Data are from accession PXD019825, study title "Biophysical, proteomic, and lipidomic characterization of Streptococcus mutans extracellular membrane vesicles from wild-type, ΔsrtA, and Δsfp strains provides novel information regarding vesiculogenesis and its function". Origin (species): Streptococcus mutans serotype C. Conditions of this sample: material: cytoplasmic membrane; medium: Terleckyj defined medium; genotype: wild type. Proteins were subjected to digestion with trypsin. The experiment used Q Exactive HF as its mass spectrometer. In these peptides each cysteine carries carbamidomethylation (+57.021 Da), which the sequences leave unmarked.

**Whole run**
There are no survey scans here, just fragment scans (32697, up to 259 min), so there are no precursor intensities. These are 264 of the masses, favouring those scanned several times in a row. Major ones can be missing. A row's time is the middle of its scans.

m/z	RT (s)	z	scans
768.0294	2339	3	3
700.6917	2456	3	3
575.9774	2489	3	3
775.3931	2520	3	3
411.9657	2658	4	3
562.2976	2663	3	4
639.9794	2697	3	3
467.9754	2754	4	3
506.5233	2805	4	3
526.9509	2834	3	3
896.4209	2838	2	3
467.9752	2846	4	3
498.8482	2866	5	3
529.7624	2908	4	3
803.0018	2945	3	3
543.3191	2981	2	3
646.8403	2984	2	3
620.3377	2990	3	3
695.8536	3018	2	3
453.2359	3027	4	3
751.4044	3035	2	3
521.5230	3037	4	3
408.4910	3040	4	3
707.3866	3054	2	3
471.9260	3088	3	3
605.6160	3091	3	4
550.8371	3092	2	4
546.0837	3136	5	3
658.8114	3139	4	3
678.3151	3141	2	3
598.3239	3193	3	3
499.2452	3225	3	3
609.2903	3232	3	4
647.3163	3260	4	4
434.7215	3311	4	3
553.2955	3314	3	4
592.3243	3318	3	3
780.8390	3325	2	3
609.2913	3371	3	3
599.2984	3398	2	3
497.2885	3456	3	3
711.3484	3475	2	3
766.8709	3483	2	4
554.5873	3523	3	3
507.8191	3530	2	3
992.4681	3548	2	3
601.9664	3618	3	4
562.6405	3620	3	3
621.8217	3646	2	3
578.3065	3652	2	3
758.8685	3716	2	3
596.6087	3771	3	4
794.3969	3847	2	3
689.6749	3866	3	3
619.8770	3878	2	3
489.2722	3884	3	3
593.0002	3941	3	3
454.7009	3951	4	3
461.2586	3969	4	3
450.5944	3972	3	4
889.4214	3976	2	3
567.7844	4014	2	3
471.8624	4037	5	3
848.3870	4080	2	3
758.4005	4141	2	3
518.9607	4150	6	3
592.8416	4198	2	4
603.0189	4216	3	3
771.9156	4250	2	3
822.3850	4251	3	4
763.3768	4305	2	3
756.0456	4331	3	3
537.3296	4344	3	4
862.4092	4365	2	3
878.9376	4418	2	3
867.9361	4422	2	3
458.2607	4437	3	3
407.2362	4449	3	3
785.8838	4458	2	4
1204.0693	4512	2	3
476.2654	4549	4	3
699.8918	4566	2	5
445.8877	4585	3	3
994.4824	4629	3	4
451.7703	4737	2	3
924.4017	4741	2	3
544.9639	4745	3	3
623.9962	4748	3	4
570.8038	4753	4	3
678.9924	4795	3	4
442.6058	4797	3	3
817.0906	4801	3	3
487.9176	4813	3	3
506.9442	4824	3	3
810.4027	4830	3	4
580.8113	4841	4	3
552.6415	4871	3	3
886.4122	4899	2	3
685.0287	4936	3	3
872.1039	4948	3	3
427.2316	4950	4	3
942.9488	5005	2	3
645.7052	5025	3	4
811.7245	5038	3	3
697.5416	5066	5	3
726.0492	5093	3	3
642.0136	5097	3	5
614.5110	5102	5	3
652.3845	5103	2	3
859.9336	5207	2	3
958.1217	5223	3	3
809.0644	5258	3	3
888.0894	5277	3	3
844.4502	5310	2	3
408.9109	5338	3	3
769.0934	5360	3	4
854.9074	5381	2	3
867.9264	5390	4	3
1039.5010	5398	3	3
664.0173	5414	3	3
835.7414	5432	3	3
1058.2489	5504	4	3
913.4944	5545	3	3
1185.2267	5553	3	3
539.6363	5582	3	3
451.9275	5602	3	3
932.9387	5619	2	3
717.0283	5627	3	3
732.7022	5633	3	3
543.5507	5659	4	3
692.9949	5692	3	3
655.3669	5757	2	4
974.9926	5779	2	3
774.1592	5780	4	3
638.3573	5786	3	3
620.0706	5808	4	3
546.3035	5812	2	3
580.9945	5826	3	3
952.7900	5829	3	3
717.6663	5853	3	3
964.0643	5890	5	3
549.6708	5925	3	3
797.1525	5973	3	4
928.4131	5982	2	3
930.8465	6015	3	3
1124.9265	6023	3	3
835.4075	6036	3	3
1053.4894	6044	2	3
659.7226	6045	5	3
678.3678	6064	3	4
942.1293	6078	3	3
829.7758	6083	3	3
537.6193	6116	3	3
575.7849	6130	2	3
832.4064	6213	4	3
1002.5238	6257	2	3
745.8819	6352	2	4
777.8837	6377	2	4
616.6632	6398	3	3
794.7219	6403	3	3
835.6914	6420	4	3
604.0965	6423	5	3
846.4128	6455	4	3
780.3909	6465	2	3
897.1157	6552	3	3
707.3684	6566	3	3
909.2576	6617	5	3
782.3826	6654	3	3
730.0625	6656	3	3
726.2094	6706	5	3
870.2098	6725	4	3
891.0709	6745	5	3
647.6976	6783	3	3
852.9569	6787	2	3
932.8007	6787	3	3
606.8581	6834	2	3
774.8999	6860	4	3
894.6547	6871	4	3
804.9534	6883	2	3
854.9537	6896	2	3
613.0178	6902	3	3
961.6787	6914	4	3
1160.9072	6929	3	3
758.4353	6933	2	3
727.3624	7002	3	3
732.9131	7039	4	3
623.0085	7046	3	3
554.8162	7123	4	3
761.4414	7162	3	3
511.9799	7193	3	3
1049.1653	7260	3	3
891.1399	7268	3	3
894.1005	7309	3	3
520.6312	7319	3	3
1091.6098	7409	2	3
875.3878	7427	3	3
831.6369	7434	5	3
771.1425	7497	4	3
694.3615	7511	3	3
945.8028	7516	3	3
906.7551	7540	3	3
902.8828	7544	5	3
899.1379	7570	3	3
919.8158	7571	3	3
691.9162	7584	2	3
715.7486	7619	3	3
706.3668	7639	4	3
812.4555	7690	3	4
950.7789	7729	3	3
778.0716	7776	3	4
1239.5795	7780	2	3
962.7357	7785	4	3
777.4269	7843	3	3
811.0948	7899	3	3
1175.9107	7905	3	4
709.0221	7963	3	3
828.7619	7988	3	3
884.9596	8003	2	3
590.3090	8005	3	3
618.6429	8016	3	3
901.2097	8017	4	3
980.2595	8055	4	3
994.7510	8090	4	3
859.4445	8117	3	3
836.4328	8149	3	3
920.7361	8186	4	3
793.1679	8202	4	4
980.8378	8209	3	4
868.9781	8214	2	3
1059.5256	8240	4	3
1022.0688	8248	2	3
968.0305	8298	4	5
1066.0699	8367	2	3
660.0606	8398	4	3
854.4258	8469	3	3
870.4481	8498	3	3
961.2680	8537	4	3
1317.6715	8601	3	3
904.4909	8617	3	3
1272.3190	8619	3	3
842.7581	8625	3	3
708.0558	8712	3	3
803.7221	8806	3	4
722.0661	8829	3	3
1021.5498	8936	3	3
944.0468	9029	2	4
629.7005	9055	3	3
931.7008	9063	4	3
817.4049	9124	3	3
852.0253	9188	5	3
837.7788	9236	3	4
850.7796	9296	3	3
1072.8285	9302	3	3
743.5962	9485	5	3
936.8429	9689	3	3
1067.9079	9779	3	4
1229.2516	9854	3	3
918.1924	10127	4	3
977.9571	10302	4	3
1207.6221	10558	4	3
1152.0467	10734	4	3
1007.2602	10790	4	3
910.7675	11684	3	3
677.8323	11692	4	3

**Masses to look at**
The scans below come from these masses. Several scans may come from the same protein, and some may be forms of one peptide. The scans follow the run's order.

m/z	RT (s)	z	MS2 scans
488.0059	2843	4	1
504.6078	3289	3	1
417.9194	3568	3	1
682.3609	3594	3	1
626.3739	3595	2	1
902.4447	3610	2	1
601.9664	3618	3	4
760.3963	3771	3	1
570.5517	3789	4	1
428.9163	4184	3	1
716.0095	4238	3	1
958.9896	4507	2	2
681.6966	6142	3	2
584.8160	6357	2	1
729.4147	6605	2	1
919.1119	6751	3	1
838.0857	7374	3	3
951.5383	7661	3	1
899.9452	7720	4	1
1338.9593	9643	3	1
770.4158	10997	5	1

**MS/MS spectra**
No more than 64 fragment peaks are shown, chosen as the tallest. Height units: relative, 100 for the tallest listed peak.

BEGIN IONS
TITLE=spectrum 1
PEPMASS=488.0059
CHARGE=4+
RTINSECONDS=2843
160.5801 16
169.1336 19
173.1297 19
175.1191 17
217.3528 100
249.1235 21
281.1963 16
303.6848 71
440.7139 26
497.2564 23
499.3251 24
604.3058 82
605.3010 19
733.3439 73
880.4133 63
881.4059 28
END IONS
Peptide candidates: {"GKITVDQDVIFEN(deam)GEKR": "medium"}
Ions assigned: y5 604.3058 | y6 733.3439 | y7 880.4133 | y7²⁺ 440.7139 | b5 499.3251 | y8²⁺ 497.2564 | y1 175.1191 | b3-H2O 281.1963

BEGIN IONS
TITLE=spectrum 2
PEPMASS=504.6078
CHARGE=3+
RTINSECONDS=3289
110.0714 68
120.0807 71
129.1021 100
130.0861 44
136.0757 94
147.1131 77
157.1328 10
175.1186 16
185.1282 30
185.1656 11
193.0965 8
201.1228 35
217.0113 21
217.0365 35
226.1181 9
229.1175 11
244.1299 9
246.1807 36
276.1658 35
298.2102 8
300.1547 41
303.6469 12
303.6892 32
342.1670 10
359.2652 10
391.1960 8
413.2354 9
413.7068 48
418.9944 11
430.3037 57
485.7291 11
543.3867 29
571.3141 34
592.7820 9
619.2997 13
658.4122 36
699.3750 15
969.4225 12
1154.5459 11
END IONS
Peptide candidates: {"DKKFDGYDIALVK": "high"}
Ions assigned: y1-H2O 129.1021 | immonium Y 136.0757 | y1 147.1131 | immonium F 120.0807 | y4 430.3037 | y1-NH3 130.0861 | DIA internal 300.1547 | y2 246.1807 | y6 658.4122 | DI-CO internal 201.1228 | IA internal 185.1282 | y5 543.3867 | b8 969.4225 | DI internal 229.1175 | y3 359.2652 | IA-CO internal 157.1328 | b2-H2O 226.1181 | b2 244.1299 | KFD internal 391.1960 | IAL internal 298.2102

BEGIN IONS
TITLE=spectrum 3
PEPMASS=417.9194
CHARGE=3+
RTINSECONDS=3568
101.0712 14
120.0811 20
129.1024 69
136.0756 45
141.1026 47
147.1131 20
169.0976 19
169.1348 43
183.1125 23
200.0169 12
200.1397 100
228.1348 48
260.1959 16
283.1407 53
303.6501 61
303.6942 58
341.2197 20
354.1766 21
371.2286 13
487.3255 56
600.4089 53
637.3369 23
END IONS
Peptide candidates: {"NLPANAALVQLK": "fairly high"}
Ions assigned: a2 200.1397 | y1-H2O 129.1024 | y4 487.3255 | PAN internal 283.1407 | y5 600.4089 | b2 228.1348 | PANA internal 354.1766 | LVQ internal 341.2197 | y1 147.1131 | y2 260.1959 | immonium Q 101.0712 | y3-NH3 371.2286

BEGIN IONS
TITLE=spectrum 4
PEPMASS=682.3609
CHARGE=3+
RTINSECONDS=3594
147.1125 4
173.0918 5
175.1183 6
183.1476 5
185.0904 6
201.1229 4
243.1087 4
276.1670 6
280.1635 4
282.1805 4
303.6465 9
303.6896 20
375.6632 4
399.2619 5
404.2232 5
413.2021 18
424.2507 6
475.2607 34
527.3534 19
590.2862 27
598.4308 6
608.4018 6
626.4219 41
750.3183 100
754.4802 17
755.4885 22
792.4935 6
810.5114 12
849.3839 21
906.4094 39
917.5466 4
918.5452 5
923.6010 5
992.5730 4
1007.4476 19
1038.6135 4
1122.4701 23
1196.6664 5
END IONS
Peptide candidates: {"KVISVVPSIDTGVCDAQTR": "high"}
Ions assigned: y6 750.3183 | b6 626.4219 | y8 906.4094 | y4 475.2607 | y5 590.2862 | y10 1122.4701 | y7 849.3839 | b5 527.3534 | y9 1007.4476 | PSID internal 413.2021 | b8 810.5114 | y2 276.1670 | PS internal 185.0904 | a6 598.4308 | b8-H2O 792.4935 | b6-H2O 608.4018 | y1 175.1183 | VISV internal 399.2619 | y3 404.2232 | b9 923.6010 | y6²⁺ 375.6632 | IS internal 201.1229 | b10 1038.6135

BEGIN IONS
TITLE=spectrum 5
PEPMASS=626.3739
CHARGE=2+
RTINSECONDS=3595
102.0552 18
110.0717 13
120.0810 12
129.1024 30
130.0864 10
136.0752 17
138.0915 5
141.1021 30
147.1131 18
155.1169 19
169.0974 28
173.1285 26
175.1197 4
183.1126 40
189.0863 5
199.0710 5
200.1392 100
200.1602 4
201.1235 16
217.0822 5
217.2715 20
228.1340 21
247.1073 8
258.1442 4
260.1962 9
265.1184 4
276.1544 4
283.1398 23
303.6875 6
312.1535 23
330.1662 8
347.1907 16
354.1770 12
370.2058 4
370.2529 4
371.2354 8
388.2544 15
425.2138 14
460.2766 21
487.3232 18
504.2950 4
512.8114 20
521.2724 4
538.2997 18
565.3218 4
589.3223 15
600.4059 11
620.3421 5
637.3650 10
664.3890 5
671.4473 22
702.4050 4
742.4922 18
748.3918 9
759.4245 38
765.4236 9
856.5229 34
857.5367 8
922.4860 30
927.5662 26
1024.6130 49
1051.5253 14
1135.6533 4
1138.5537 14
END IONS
Same neutral mass as scan 3, at another charge and at about the same time. The peaks in common include that scan's b2, y1, y2, y4 and y5.
Peptide candidates: {"NLPANAALVQLK": "high"}
Ions assigned: a2 200.1392 | y10 1024.6130 | y8 856.5229 | y1-H2O 129.1024 | y9 927.5662 | PAN internal 283.1398 | y6 671.4473 | b2 228.1340 | y10²⁺ 512.8114 | y1 147.1131 | y4 487.3232 | PANAAL internal 538.2997 | y3 388.2544 | PANAA internal 425.2138 | PANA internal 354.1770 | y5 600.4059 | y1-NH3 130.0864 | y2 260.1962 | b8 765.4236 | b8-NH3 748.3918 | NAAL internal 370.2058 | y10-NH3²⁺ 504.2950

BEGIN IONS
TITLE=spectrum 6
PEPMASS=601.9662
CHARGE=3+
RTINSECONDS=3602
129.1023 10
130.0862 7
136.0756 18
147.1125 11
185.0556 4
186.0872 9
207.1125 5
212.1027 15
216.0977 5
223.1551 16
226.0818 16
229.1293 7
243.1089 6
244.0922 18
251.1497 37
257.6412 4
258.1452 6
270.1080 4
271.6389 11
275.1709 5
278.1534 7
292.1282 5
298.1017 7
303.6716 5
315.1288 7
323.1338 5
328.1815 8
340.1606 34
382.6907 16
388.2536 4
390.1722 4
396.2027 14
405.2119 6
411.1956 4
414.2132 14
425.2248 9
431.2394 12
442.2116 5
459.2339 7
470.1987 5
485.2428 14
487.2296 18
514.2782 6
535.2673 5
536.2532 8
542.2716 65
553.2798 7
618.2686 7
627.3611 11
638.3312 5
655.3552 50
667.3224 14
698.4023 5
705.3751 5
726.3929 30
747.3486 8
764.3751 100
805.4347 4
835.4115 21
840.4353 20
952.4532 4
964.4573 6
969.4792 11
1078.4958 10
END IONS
Peptide candidates: {"HLYQLANEAPNQFMK": "high"}
Ions assigned: y6 764.3751 | b4 542.2716 | b5 655.3552 | b2 251.1497 | PNQ internal 340.1606 | b6 726.3929 | y7 835.4115 | b7 840.4353 | NE internal 244.0922 | PNQF internal 487.2296 | immonium Y 136.0756 | a2 223.1551 | y6²⁺ 382.6907 | NE-H2O internal 226.0818 | PN internal 212.1027 | b8²⁺ 485.2428 | b3 414.2132 | b3-H2O 396.2027 | y5 667.3224 | b8 969.4792 | y1 147.1125 | a5 627.3611 | b4²⁺ 271.6389 | y1-H2O 129.1023 | y9 1078.4958 | y3 425.2248 | AN internal 186.0872 | b5²⁺ 328.1815 | y6-NH3 747.3486 | y4-NH3 536.2532 | y2 278.1534 | y4 553.2798 | ANE internal 315.1288 | PNQFM internal 618.2686 | y1-NH3 130.0862 | a4 514.2782 | NQ internal 243.1089 | LYQ internal 405.2119 | y8 964.4573 | b5-NH3 638.3312 | a6 698.4023 | y4-H2O 535.2673 | NE-CO internal 216.0977 | YQ internal 292.1282 | b8-NH3 952.4532 | APNQ internal 411.1956

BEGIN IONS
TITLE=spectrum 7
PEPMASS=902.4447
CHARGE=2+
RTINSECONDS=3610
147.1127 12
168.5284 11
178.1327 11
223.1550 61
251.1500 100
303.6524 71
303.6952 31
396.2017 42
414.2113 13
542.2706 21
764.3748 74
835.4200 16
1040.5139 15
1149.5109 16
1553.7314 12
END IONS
Same neutral mass as scan 6, at another charge and at about the same time. Shared peaks include that scan's b2, b3, b4, y1 and y6.
Peptide candidates: {"HLYQLANEAPNQFMK": "fairly high"}
Ions assigned: b2 251.1500 | y6 764.3748 | a2 223.1550 | b3-H2O 396.2017 | b4 542.2706 | b9 1040.5139 | b3 414.2113 | y13 1553.7314 | y1 147.1127

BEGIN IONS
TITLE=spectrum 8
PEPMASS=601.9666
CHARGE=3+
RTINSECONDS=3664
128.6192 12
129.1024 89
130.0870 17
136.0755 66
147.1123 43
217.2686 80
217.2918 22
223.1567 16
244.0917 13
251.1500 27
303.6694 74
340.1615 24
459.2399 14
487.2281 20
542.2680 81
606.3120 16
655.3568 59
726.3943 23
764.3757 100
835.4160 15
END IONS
The same precursor as scan 6. Shared peaks include scan 6's b2, b4, b5, b6, y1, y6 and y7.
Peptide candidates: {"HLYQLANEAPNQFMK": "high"}
Ions assigned: y6 764.3757 | y1-H2O 129.1024 | b4 542.2680 | immonium Y 136.0755 | b5 655.3568 | y1 147.1123 | b2 251.1500 | PNQ internal 340.1615 | b6 726.3943 | PNQF internal 487.2281 | y1-NH3 130.0870 | a2 223.1567 | y7 835.4160 | NE internal 244.0917

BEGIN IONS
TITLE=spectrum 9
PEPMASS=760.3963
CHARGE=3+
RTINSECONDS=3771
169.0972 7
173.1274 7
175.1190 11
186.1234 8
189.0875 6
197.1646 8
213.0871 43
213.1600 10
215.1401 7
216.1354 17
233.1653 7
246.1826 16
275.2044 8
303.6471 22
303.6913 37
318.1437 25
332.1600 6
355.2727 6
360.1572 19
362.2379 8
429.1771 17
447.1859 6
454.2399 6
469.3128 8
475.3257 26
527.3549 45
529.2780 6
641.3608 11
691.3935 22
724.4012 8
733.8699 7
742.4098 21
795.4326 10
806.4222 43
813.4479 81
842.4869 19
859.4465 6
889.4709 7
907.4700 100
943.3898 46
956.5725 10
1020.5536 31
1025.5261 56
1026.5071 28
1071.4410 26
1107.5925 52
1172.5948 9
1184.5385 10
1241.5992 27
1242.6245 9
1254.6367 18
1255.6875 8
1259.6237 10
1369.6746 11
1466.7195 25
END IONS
Peptide candidates: {"KLQVGDTAPDFSLTDTDLSKK": "high"}
Ions assigned: y8 907.4700 | b8 813.4479 | b10 1025.5261 | y10 1107.5925 | PD internal 213.0871 | y7 806.4222 | y9 1020.5536 | b12-H2O 1241.5992 | y4 475.3257 | y13 1466.7195 | y6 691.3935 | b7 742.4098 | PDF internal 360.1572 | y11 1254.6367 | SK internal 216.1354 | b6 641.3608 | y12 1369.6746 | b8-H2O 795.4326 | b12 1259.6237 | b11 1172.5948 | y3 362.2379 | y2 275.2044 | b7-H2O 724.4012 | b4 469.3128 | AP internal 169.0972 | y8-H2O 889.4709 | LT internal 215.1401 | y13²⁺ 733.8699 | y8²⁺ 454.2399 | PDFS internal 447.1859

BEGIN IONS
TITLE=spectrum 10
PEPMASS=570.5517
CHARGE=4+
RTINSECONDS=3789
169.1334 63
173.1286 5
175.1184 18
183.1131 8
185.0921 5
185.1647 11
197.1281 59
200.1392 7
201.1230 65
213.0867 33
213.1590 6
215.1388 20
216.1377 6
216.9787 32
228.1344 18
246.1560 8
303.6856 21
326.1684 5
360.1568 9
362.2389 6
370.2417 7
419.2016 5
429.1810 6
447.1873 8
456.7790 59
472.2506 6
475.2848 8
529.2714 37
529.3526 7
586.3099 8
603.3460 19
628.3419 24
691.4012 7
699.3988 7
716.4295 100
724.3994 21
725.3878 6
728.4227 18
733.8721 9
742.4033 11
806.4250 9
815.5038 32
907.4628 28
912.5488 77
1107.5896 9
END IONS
Same neutral mass as scan 9, in a different charge state and at about the same time. Recurring here: that scan's b7, y3, y6, y7, y8, y10 and y13²⁺.
Peptide candidates: {"KLQVGDTAPDFSLTDTDLSKK": "fairly high"}
Ions assigned: y8 907.4628 | b7-H2O 724.3994 | b7 742.4033 | y10 1107.5896 | y13²⁺ 733.8721 | y7 806.4250 | b3 370.2417 | y6 691.4012 | b7-NH3 725.3878 | y3 362.2389

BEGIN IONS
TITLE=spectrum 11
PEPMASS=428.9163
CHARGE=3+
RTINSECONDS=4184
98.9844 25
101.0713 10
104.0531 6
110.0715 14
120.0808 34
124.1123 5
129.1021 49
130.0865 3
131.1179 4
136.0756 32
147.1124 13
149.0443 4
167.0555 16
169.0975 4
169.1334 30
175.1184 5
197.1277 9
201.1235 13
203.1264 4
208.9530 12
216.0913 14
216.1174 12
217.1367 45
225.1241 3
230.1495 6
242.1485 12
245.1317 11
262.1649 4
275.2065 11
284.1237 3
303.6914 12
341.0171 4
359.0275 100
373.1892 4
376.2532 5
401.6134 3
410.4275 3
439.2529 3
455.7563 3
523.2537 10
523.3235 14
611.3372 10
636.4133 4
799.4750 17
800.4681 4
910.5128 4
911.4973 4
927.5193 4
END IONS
Peptide candidates: {"IMLQYLFTKK": "high"}
Ions assigned: y1-H2O 129.1021 | a2 217.1367 | immonium F 120.0808 | immonium Y 136.0756 | y6 799.4750 | y4 523.3235 | y1 147.1124 | y2 275.2065 | b2 245.1317 | immonium Q 101.0713 | immonium M 104.0531 | y3 376.2532 | MLQ internal 373.1892 | y7 927.5193 | y7-NH3 910.5128 | y4²⁺ 262.1649 | y5 636.4133 | y1-NH3 130.0865 | y7-NH3²⁺ 455.7563

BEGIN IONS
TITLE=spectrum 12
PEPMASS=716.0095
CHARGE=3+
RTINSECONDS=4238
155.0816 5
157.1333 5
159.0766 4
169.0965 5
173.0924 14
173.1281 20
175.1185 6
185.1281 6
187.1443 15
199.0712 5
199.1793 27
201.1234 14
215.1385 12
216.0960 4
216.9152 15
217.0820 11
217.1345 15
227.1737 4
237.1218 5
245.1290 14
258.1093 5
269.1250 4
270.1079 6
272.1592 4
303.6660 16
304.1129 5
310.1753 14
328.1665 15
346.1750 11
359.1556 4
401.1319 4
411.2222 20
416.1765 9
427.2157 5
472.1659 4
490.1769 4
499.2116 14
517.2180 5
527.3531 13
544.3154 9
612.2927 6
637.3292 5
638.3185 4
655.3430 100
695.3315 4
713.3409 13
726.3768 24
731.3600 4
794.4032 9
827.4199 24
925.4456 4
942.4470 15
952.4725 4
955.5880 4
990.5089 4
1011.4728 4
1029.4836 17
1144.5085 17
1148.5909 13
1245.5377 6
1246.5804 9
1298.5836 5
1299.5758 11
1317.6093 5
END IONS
Peptide candidates: {"ASQETITVATDSDTAPFTYK": "high"}
Ions assigned: y5 655.3430 | y7 827.4199 | y6 726.3768 | y3 411.2222 | TV-CO internal 173.1281 | y10 1144.5085 | y9 1029.4836 | PF-CO internal 217.1345 | TI-CO internal 187.1443 | PFT-H2O internal 328.1665 | y8 942.4470 | b5-H2O 499.2116 | AT internal 173.0924 | y2 310.1753 | TV internal 201.1234 | PF internal 245.1290 | b7-H2O 713.3409 | TI internal 215.1385 | TD internal 217.0820 | y12-NH3 1299.5758 | PFT internal 346.1750 | b4 416.1765 | b6-H2O 612.2927 | b3-NH3 270.1079 | y5-H2O 637.3292 | y12-H2O 1298.5836 | AT-H2O internal 155.0816 | AP internal 169.0965 | TD-H2O internal 199.0712 | b5 517.2180 | QE internal 258.1093 | TDS internal 304.1129 | QET internal 359.1556 | y9-H2O 1011.4728 | TVA internal 272.1592 | b7 731.3600 | y5-NH3 638.3185 | SQ internal 216.0960 | b3-H2O 269.1250 | b2 159.0766

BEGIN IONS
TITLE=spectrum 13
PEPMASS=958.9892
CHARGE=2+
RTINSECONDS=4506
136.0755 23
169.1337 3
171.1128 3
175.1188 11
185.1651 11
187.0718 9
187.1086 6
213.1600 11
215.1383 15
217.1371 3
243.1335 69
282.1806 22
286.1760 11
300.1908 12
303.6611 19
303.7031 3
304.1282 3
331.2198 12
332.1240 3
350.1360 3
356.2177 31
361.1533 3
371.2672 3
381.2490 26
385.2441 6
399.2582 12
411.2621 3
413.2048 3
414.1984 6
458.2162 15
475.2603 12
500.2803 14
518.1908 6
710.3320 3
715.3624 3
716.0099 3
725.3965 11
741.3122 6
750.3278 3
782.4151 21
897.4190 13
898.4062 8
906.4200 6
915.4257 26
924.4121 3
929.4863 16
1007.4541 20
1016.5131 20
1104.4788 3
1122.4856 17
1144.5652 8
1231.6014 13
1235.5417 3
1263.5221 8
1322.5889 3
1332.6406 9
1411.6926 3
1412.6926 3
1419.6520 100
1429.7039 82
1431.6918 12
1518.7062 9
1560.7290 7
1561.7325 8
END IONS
Compared with scan 4, the neutral mass is about 128.10 Da lighter. Shared peaks include scan 4's y1, y4, y6, y8, y9 and y10. Moved by the same mass: that scan's b5 to 399.2582 (b4 here).
Peptide candidates: {"VISVVPSIDTGVCDAQTR": "high"}
Ions assigned: y13 1419.6520 | b4-H2O 381.2490 | b3-H2O 282.1806 | y9 1007.4541 | y10 1122.4856 | b4 399.2582 | y4 475.2603 | b3 300.1908 | y1 175.1188 | a2 185.1651 | SVV internal 286.1760 | b2 213.1600 | y14 1518.7062 | y8 906.4200 | y10-H2O 1104.4788 | y6 750.3278 | y12 1322.5889 | PSID internal 413.2048 | y13²⁺ 710.3320 | a4 371.2672

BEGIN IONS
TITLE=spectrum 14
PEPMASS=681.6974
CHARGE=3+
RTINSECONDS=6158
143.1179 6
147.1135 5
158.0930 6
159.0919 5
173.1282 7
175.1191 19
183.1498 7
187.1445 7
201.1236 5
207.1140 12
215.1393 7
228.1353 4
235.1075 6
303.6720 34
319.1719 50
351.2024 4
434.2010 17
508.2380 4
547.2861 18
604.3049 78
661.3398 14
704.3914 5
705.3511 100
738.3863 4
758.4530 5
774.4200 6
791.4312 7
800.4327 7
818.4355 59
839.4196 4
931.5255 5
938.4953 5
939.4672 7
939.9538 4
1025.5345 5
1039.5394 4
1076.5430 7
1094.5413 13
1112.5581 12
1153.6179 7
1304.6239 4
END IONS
Peptide candidates: {"VKFETVSFSSILTGIDSGR": "high"}
Ions assigned: y7 705.3511 | y6 604.3049 | y8 818.4355 | y3 319.1719 | y1 175.1191 | y5 547.2861 | y4 434.2010 | y13-H2O²⁺ 661.3398 | b10-H2O 1094.5413 | b10 1112.5581 | SF-CO internal 207.1140 | LT-CO internal 187.1445 | b7 791.4312 | LT internal 215.1393 | y8-H2O 800.4327 | TV-CO internal 173.1282 | SF internal 235.1075 | y1-NH3 158.0930 | b8 938.4953 | b6 704.3914 | TV internal 201.1236 | y9 931.5255 | b9 1025.5345

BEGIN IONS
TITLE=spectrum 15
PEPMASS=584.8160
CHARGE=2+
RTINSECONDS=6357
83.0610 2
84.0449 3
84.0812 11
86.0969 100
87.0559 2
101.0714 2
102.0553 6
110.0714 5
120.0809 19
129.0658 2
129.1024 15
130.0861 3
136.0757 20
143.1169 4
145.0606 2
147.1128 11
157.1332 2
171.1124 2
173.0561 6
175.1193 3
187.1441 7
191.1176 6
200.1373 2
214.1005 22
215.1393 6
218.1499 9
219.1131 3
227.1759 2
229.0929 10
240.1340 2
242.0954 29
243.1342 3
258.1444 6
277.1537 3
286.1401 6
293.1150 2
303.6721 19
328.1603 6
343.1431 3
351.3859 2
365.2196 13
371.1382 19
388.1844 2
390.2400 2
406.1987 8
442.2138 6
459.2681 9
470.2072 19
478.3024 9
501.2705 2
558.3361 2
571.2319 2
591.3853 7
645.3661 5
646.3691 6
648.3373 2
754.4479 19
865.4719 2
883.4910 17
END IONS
Peptide candidates: {"DGLEYLLFAK": "high"}
Ions assigned: immonium L/I 86.0969 | immonium Y 136.0757 | y6 754.4479 | immonium F 120.0809 | y7 883.4910 | y1-H2O 129.1024 | y3 365.2196 | immonium K-NH3 84.0812 | y1 147.1128 | y2 218.1499 | y4 478.3024 | LEY internal 406.1987 | y5 591.3853 | b3 286.1401 | FA-CO internal 191.1176 | b2 173.0561 | immonium E 102.0553 | a3 258.1444 | LE-CO internal 215.1393 | GL-CO internal 143.1169 | y1-NH3 130.0861 | immonium E-H2O 84.0449 | LE internal 243.1342 | FA internal 219.1131 | YL internal 277.1537 | LEY-H2O internal 388.1844 | EY internal 293.1150 | GL internal 171.1124 | y2-H2O 200.1373 | YLL internal 390.2400 | LL internal 227.1759 | a2 145.0606

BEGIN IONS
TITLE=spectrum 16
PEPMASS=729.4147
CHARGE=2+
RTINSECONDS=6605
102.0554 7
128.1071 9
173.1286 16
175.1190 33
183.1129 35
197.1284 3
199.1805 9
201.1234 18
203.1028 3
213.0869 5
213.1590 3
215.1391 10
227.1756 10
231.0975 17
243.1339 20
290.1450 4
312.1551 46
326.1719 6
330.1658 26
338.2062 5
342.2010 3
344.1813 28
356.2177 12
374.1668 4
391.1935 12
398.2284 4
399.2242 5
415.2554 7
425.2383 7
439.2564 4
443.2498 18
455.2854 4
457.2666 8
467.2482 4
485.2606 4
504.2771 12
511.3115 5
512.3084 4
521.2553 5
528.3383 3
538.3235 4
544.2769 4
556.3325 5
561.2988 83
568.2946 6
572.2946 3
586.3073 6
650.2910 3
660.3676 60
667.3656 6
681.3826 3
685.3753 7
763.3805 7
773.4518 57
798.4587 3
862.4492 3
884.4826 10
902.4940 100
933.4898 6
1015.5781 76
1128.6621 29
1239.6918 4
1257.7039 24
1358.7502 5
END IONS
Peptide candidates: {"VTELLELVGLTDR": "high"}
Ions assigned: y8 902.4940 | y5 561.2988 | y9 1015.5781 | y6 660.3676 | y7 773.4518 | b3-H2O 312.1551 | b2-H2O 183.1129 | y1 175.1190 | y10 1128.6621 | TEL internal 344.1813 | b3 330.1658 | y11 1257.7039 | EL internal 243.1339 | b2 201.1234 | b4 443.2498 | TE internal 231.0975 | a2 173.1286 | ELL internal 356.2177 | y4 504.2771 | y3 391.1935 | y8-H2O 884.4826 | LT internal 215.1391 | TELL internal 457.2666 | b4-H2O 425.2383 | immonium E 102.0554 | a4 415.2554 | b6 685.3753 | b6-H2O 667.3656 | TEL-H2O internal 326.1719 | y12 1358.7502 | TE-H2O internal 213.0869 | ELVG internal 399.2242 | ELL-H2O internal 338.2062 | b5 556.3325 | y3-NH3 374.1668 | y5-NH3 544.2769 | b5-H2O 538.3235 | LELV internal 455.2854 | y11-H2O 1239.6918 | y2 290.1450 | ELLE internal 485.2606 | LT-H2O internal 197.1284 | a5 528.3383 | LV internal 213.1590 | ELV internal 342.2010 | TE-CO internal 203.1028 | b7 798.4587
Further peaks fit a co-eluting peptide: IIGIDLGTTNSAVAVLEGTESK [z=3] - b2 227.1756 | b5 512.3084 | y5 521.2553 | y7 763.3805 | y8 862.4492 | y9 933.4898

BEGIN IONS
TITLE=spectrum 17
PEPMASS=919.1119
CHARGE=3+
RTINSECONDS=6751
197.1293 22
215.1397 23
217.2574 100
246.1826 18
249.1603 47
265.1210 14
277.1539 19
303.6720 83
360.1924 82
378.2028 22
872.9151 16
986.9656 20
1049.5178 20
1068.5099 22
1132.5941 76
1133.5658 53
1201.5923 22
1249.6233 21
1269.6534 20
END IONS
Peptide candidates: {"ITYLEYLDEMTNHPNYDAALAAVK": "fairly high"}
Ions assigned: b3-H2O 360.1924 | y11 1132.5941 | YL-CO internal 249.1603 | b2 215.1397 | b3 378.2028 | y19²⁺ 1068.5099 | b2-H2O 197.1293 | y18²⁺ 986.9656 | y12 1269.6534 | YL internal 277.1539 | y2 246.1826 | y16²⁺ 872.9151

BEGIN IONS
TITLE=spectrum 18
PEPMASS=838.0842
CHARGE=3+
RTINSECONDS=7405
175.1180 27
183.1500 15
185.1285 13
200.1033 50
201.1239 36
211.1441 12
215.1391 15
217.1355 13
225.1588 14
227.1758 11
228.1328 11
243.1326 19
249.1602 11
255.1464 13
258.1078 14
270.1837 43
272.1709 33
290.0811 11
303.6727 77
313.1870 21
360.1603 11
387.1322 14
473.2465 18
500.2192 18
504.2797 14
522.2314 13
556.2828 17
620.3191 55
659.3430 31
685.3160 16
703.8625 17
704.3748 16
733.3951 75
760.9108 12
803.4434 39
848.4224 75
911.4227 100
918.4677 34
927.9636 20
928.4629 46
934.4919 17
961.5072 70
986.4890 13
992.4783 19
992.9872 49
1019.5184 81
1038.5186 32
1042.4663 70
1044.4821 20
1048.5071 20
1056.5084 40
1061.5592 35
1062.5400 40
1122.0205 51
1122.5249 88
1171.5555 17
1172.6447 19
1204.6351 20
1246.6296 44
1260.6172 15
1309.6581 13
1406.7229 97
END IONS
Peptide candidates: {"VAVMQEGSLIEEGSVLDIFSNPR, carrying a sodium ion in place of a proton (+21.982 Da) at an undetermined site": "fairly high"}
Ions assigned: y20²⁺ M+1 1122.5249 | y6 733.3951 | y7 848.4224 | y8 961.5072 | y5 620.3191 | y20²⁺ 1122.0205 | b3 270.1837 | y19²⁺ 1056.5084 | y2 272.1709 | y1 175.1180 | y11 1204.6351 | y17²⁺ 927.9636 | y18²⁺ 992.4783 | y4 473.2465 | y21²⁺ 1171.5555 | y2-NH3 255.1464

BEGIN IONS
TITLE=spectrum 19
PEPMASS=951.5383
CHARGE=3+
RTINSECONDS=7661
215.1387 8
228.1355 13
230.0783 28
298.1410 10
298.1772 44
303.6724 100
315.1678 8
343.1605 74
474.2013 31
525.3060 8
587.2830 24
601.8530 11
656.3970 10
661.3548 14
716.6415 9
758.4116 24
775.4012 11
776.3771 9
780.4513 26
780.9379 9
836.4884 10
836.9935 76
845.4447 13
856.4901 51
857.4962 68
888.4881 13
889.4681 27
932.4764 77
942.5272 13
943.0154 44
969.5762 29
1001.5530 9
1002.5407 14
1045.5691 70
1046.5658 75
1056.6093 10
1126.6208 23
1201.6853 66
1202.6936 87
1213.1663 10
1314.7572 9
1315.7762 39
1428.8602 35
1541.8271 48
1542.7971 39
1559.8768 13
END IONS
Peptide candidates: {"TTLLNILATLEKPTNGAVILN(deam)GQDITK": "low"}
Ions assigned: y15 1541.8271 | b3-H2O 298.1772 | y8 889.4681 | y9 1002.5407 | y6 661.3548 | b6 656.3970 | y7 776.3771 | b5-H2O 525.3060

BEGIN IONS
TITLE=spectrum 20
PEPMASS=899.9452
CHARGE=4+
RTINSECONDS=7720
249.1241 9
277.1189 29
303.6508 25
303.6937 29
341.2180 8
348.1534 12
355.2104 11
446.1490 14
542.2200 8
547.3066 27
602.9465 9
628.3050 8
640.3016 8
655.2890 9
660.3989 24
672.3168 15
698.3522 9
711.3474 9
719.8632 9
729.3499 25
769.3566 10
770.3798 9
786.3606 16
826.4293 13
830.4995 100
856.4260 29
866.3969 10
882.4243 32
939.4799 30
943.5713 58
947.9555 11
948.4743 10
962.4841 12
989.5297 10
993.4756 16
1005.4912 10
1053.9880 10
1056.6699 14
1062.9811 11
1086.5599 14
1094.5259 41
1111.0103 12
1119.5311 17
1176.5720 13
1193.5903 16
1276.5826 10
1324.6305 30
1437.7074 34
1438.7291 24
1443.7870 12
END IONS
Peptide candidates: {"NSEDLLNLFEAINNDDQTILMVTHSANAASHAK": "fairly high"}
Ions assigned: y11 1094.5259 | y14 1437.7074 | b8-NH3 882.4243 | y13 1324.6305 | y18-NH3²⁺ 939.4799 | FE internal 277.1189 | y9 856.4260 | y21²⁺ 1119.5311 | b7 786.3606 | y12 1193.5903 | y10 993.4756 | b6 672.3168 | b4 446.1490 | y16²⁺ 826.4293 | y12-NH3 1176.5720 | FEA internal 348.1534 | y21-NH3²⁺ 1111.0103 | y18²⁺ 947.9555 | y3 355.2104 | y20-NH3²⁺ 1053.9880 | y19²⁺ 1005.4912 | b6-NH3 655.2890 | y7 698.3522 | FE-CO internal 249.1241 | b5-NH3 542.2200 | LLN internal 341.2180
Further peaks fit a co-eluting peptide: AATAQGQTPIFVASDGQLLGLITIADK [z=3] - y5 547.3066 | b7 628.3050 | b8 729.3499 | y8 830.4995 | y9 943.5713

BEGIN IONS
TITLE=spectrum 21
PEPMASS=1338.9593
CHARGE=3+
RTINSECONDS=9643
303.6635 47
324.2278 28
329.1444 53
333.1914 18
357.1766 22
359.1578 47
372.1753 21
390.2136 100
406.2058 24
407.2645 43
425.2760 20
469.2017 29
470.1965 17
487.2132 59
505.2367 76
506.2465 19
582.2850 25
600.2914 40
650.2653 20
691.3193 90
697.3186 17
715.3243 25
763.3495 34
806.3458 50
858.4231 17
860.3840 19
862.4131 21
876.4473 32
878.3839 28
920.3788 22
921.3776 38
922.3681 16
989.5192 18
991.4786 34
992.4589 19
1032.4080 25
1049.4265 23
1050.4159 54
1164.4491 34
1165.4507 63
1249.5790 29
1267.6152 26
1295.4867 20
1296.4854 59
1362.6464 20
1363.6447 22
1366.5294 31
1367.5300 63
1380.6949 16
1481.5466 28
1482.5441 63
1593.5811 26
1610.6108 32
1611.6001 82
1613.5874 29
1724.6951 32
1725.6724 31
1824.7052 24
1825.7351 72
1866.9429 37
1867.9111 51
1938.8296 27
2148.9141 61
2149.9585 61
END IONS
Peptide candidates: no peptide assigned
Some peaks fit a peptide that may have been co-isolated: SAAEQIDYIEELVNKYPIITIEDAMDENDWDGWK [z=3] - y2 333.1914 | b4 359.1578 | y3 390.2136 | b5 487.2132 | y4 505.2367 | y5 691.3193 | b7 715.3243 | y6 806.3458 | b8 878.3839 | b9 991.4786 | y8 1049.4265 | b12 1362.6464 | y11 1366.5294 | y13 1610.6108

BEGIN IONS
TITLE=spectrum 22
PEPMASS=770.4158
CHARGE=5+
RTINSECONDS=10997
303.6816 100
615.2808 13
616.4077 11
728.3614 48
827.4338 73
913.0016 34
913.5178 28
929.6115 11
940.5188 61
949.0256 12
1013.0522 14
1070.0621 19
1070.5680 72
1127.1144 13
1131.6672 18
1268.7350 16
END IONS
Peptide candidates: {"TPVGEMIVILEGAATNIDQALNDLTHSDLTVTVLKR": "fairly high"}
Ions assigned: b8 827.4338 | b9 940.5188 | b7 728.3614 | y16²⁺ 913.0016 | y19²⁺ 1070.0621 | y10 1131.6672 | y11 1268.7350 | b6 615.2808 | y5 616.4077 | y8 929.6115

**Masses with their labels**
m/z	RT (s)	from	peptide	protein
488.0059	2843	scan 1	GKITVDQDVIFEN(deam)GEKR (uncertain)	metN, if the peptide is right
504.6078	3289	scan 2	DKKFDGYDIALVK	Transporter substrate-binding domain-containing protein (A0AAX1JZT6)
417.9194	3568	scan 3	NLPANAALVQLK	metN
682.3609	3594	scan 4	KVISVVPSIDTGVCDAQTR	tpx
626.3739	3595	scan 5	NLPANAALVQLK	metN
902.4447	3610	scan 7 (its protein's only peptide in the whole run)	HLYQLANEAPNQFMK	Amino acid permease (A0AAX1K3E6) (rests on one peptide)
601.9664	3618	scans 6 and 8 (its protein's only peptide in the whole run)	HLYQLANEAPNQFMK	Amino acid permease (A0AAX1K3E6) (rests on one peptide)
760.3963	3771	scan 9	KLQVGDTAPDFSLTDTDLSKK	tpx
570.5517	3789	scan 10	KLQVGDTAPDFSLTDTDLSKK	tpx
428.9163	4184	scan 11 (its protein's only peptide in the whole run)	IMLQYLFTKK	Uncharacterized protein (A0AAX1JZQ2) (rests on one peptide)
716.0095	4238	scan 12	ASQETITVATDSDTAPFTYK	Transporter substrate-binding domain-containing protein (A0AAX1JZT6)
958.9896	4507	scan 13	VISVVPSIDTGVCDAQTR	tpx
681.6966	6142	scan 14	VKFETVSFSSILTGIDSGR	Transporter substrate-binding domain-containing protein (A0AAX1JZT6)
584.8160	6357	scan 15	DGLEYLLFAK	Transporter substrate-binding domain-containing protein (A0AAX1JZT6)
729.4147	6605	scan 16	VTELLELVGLTDR	metN
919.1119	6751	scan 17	ITYLEYLDEMTNHPNYDAALAAVK	tpx
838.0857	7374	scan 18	VAVMQEGSLIEEGSVLDIFSNPR plus a sodium ion in place of a proton (+21.982 Da), site not determined	metN
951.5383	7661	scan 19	TTLLNILATLEKPTNGAVILN(deam)GQDITK (uncertain)	ABC transporter ATP-binding protein (A0AAX1K442), if the peptide is right
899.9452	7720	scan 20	NSEDLLNLFEAINNDDQTILMVTHSANAASHAK	ABC transporter ATP-binding protein (A0AAX1K442)
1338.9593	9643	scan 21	unassigned	-
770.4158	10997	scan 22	TPVGEMIVILEGAATNIDQALNDLTHSDLTVTVLKR	metN

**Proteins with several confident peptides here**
- Scans 2, 12, 14 and 15: 4 peptides of Transporter substrate-binding domain-containing protein (IGS65_005615, A0AAX1JZT6). These scans cover residues 28-47, 49-61, 72-90 and 222-231 of its 273 residues.
- Scans 3, 5, 16, 18 and 22: 4 peptides of Methionine import ATP-binding protein MetN (metN, Q93DA2). These scans cover residues 130-142, 220-242, 271-282 and 317-352 of its 354 residues. Scan 1 may belong here too.
- Scans 4, 9, 10, 13 and 17: 4 peptides of Thiol peroxidase (tpx, Q8DUK3). These scans cover residues 15-35, 45-63 and 138-161 of its 161 residues.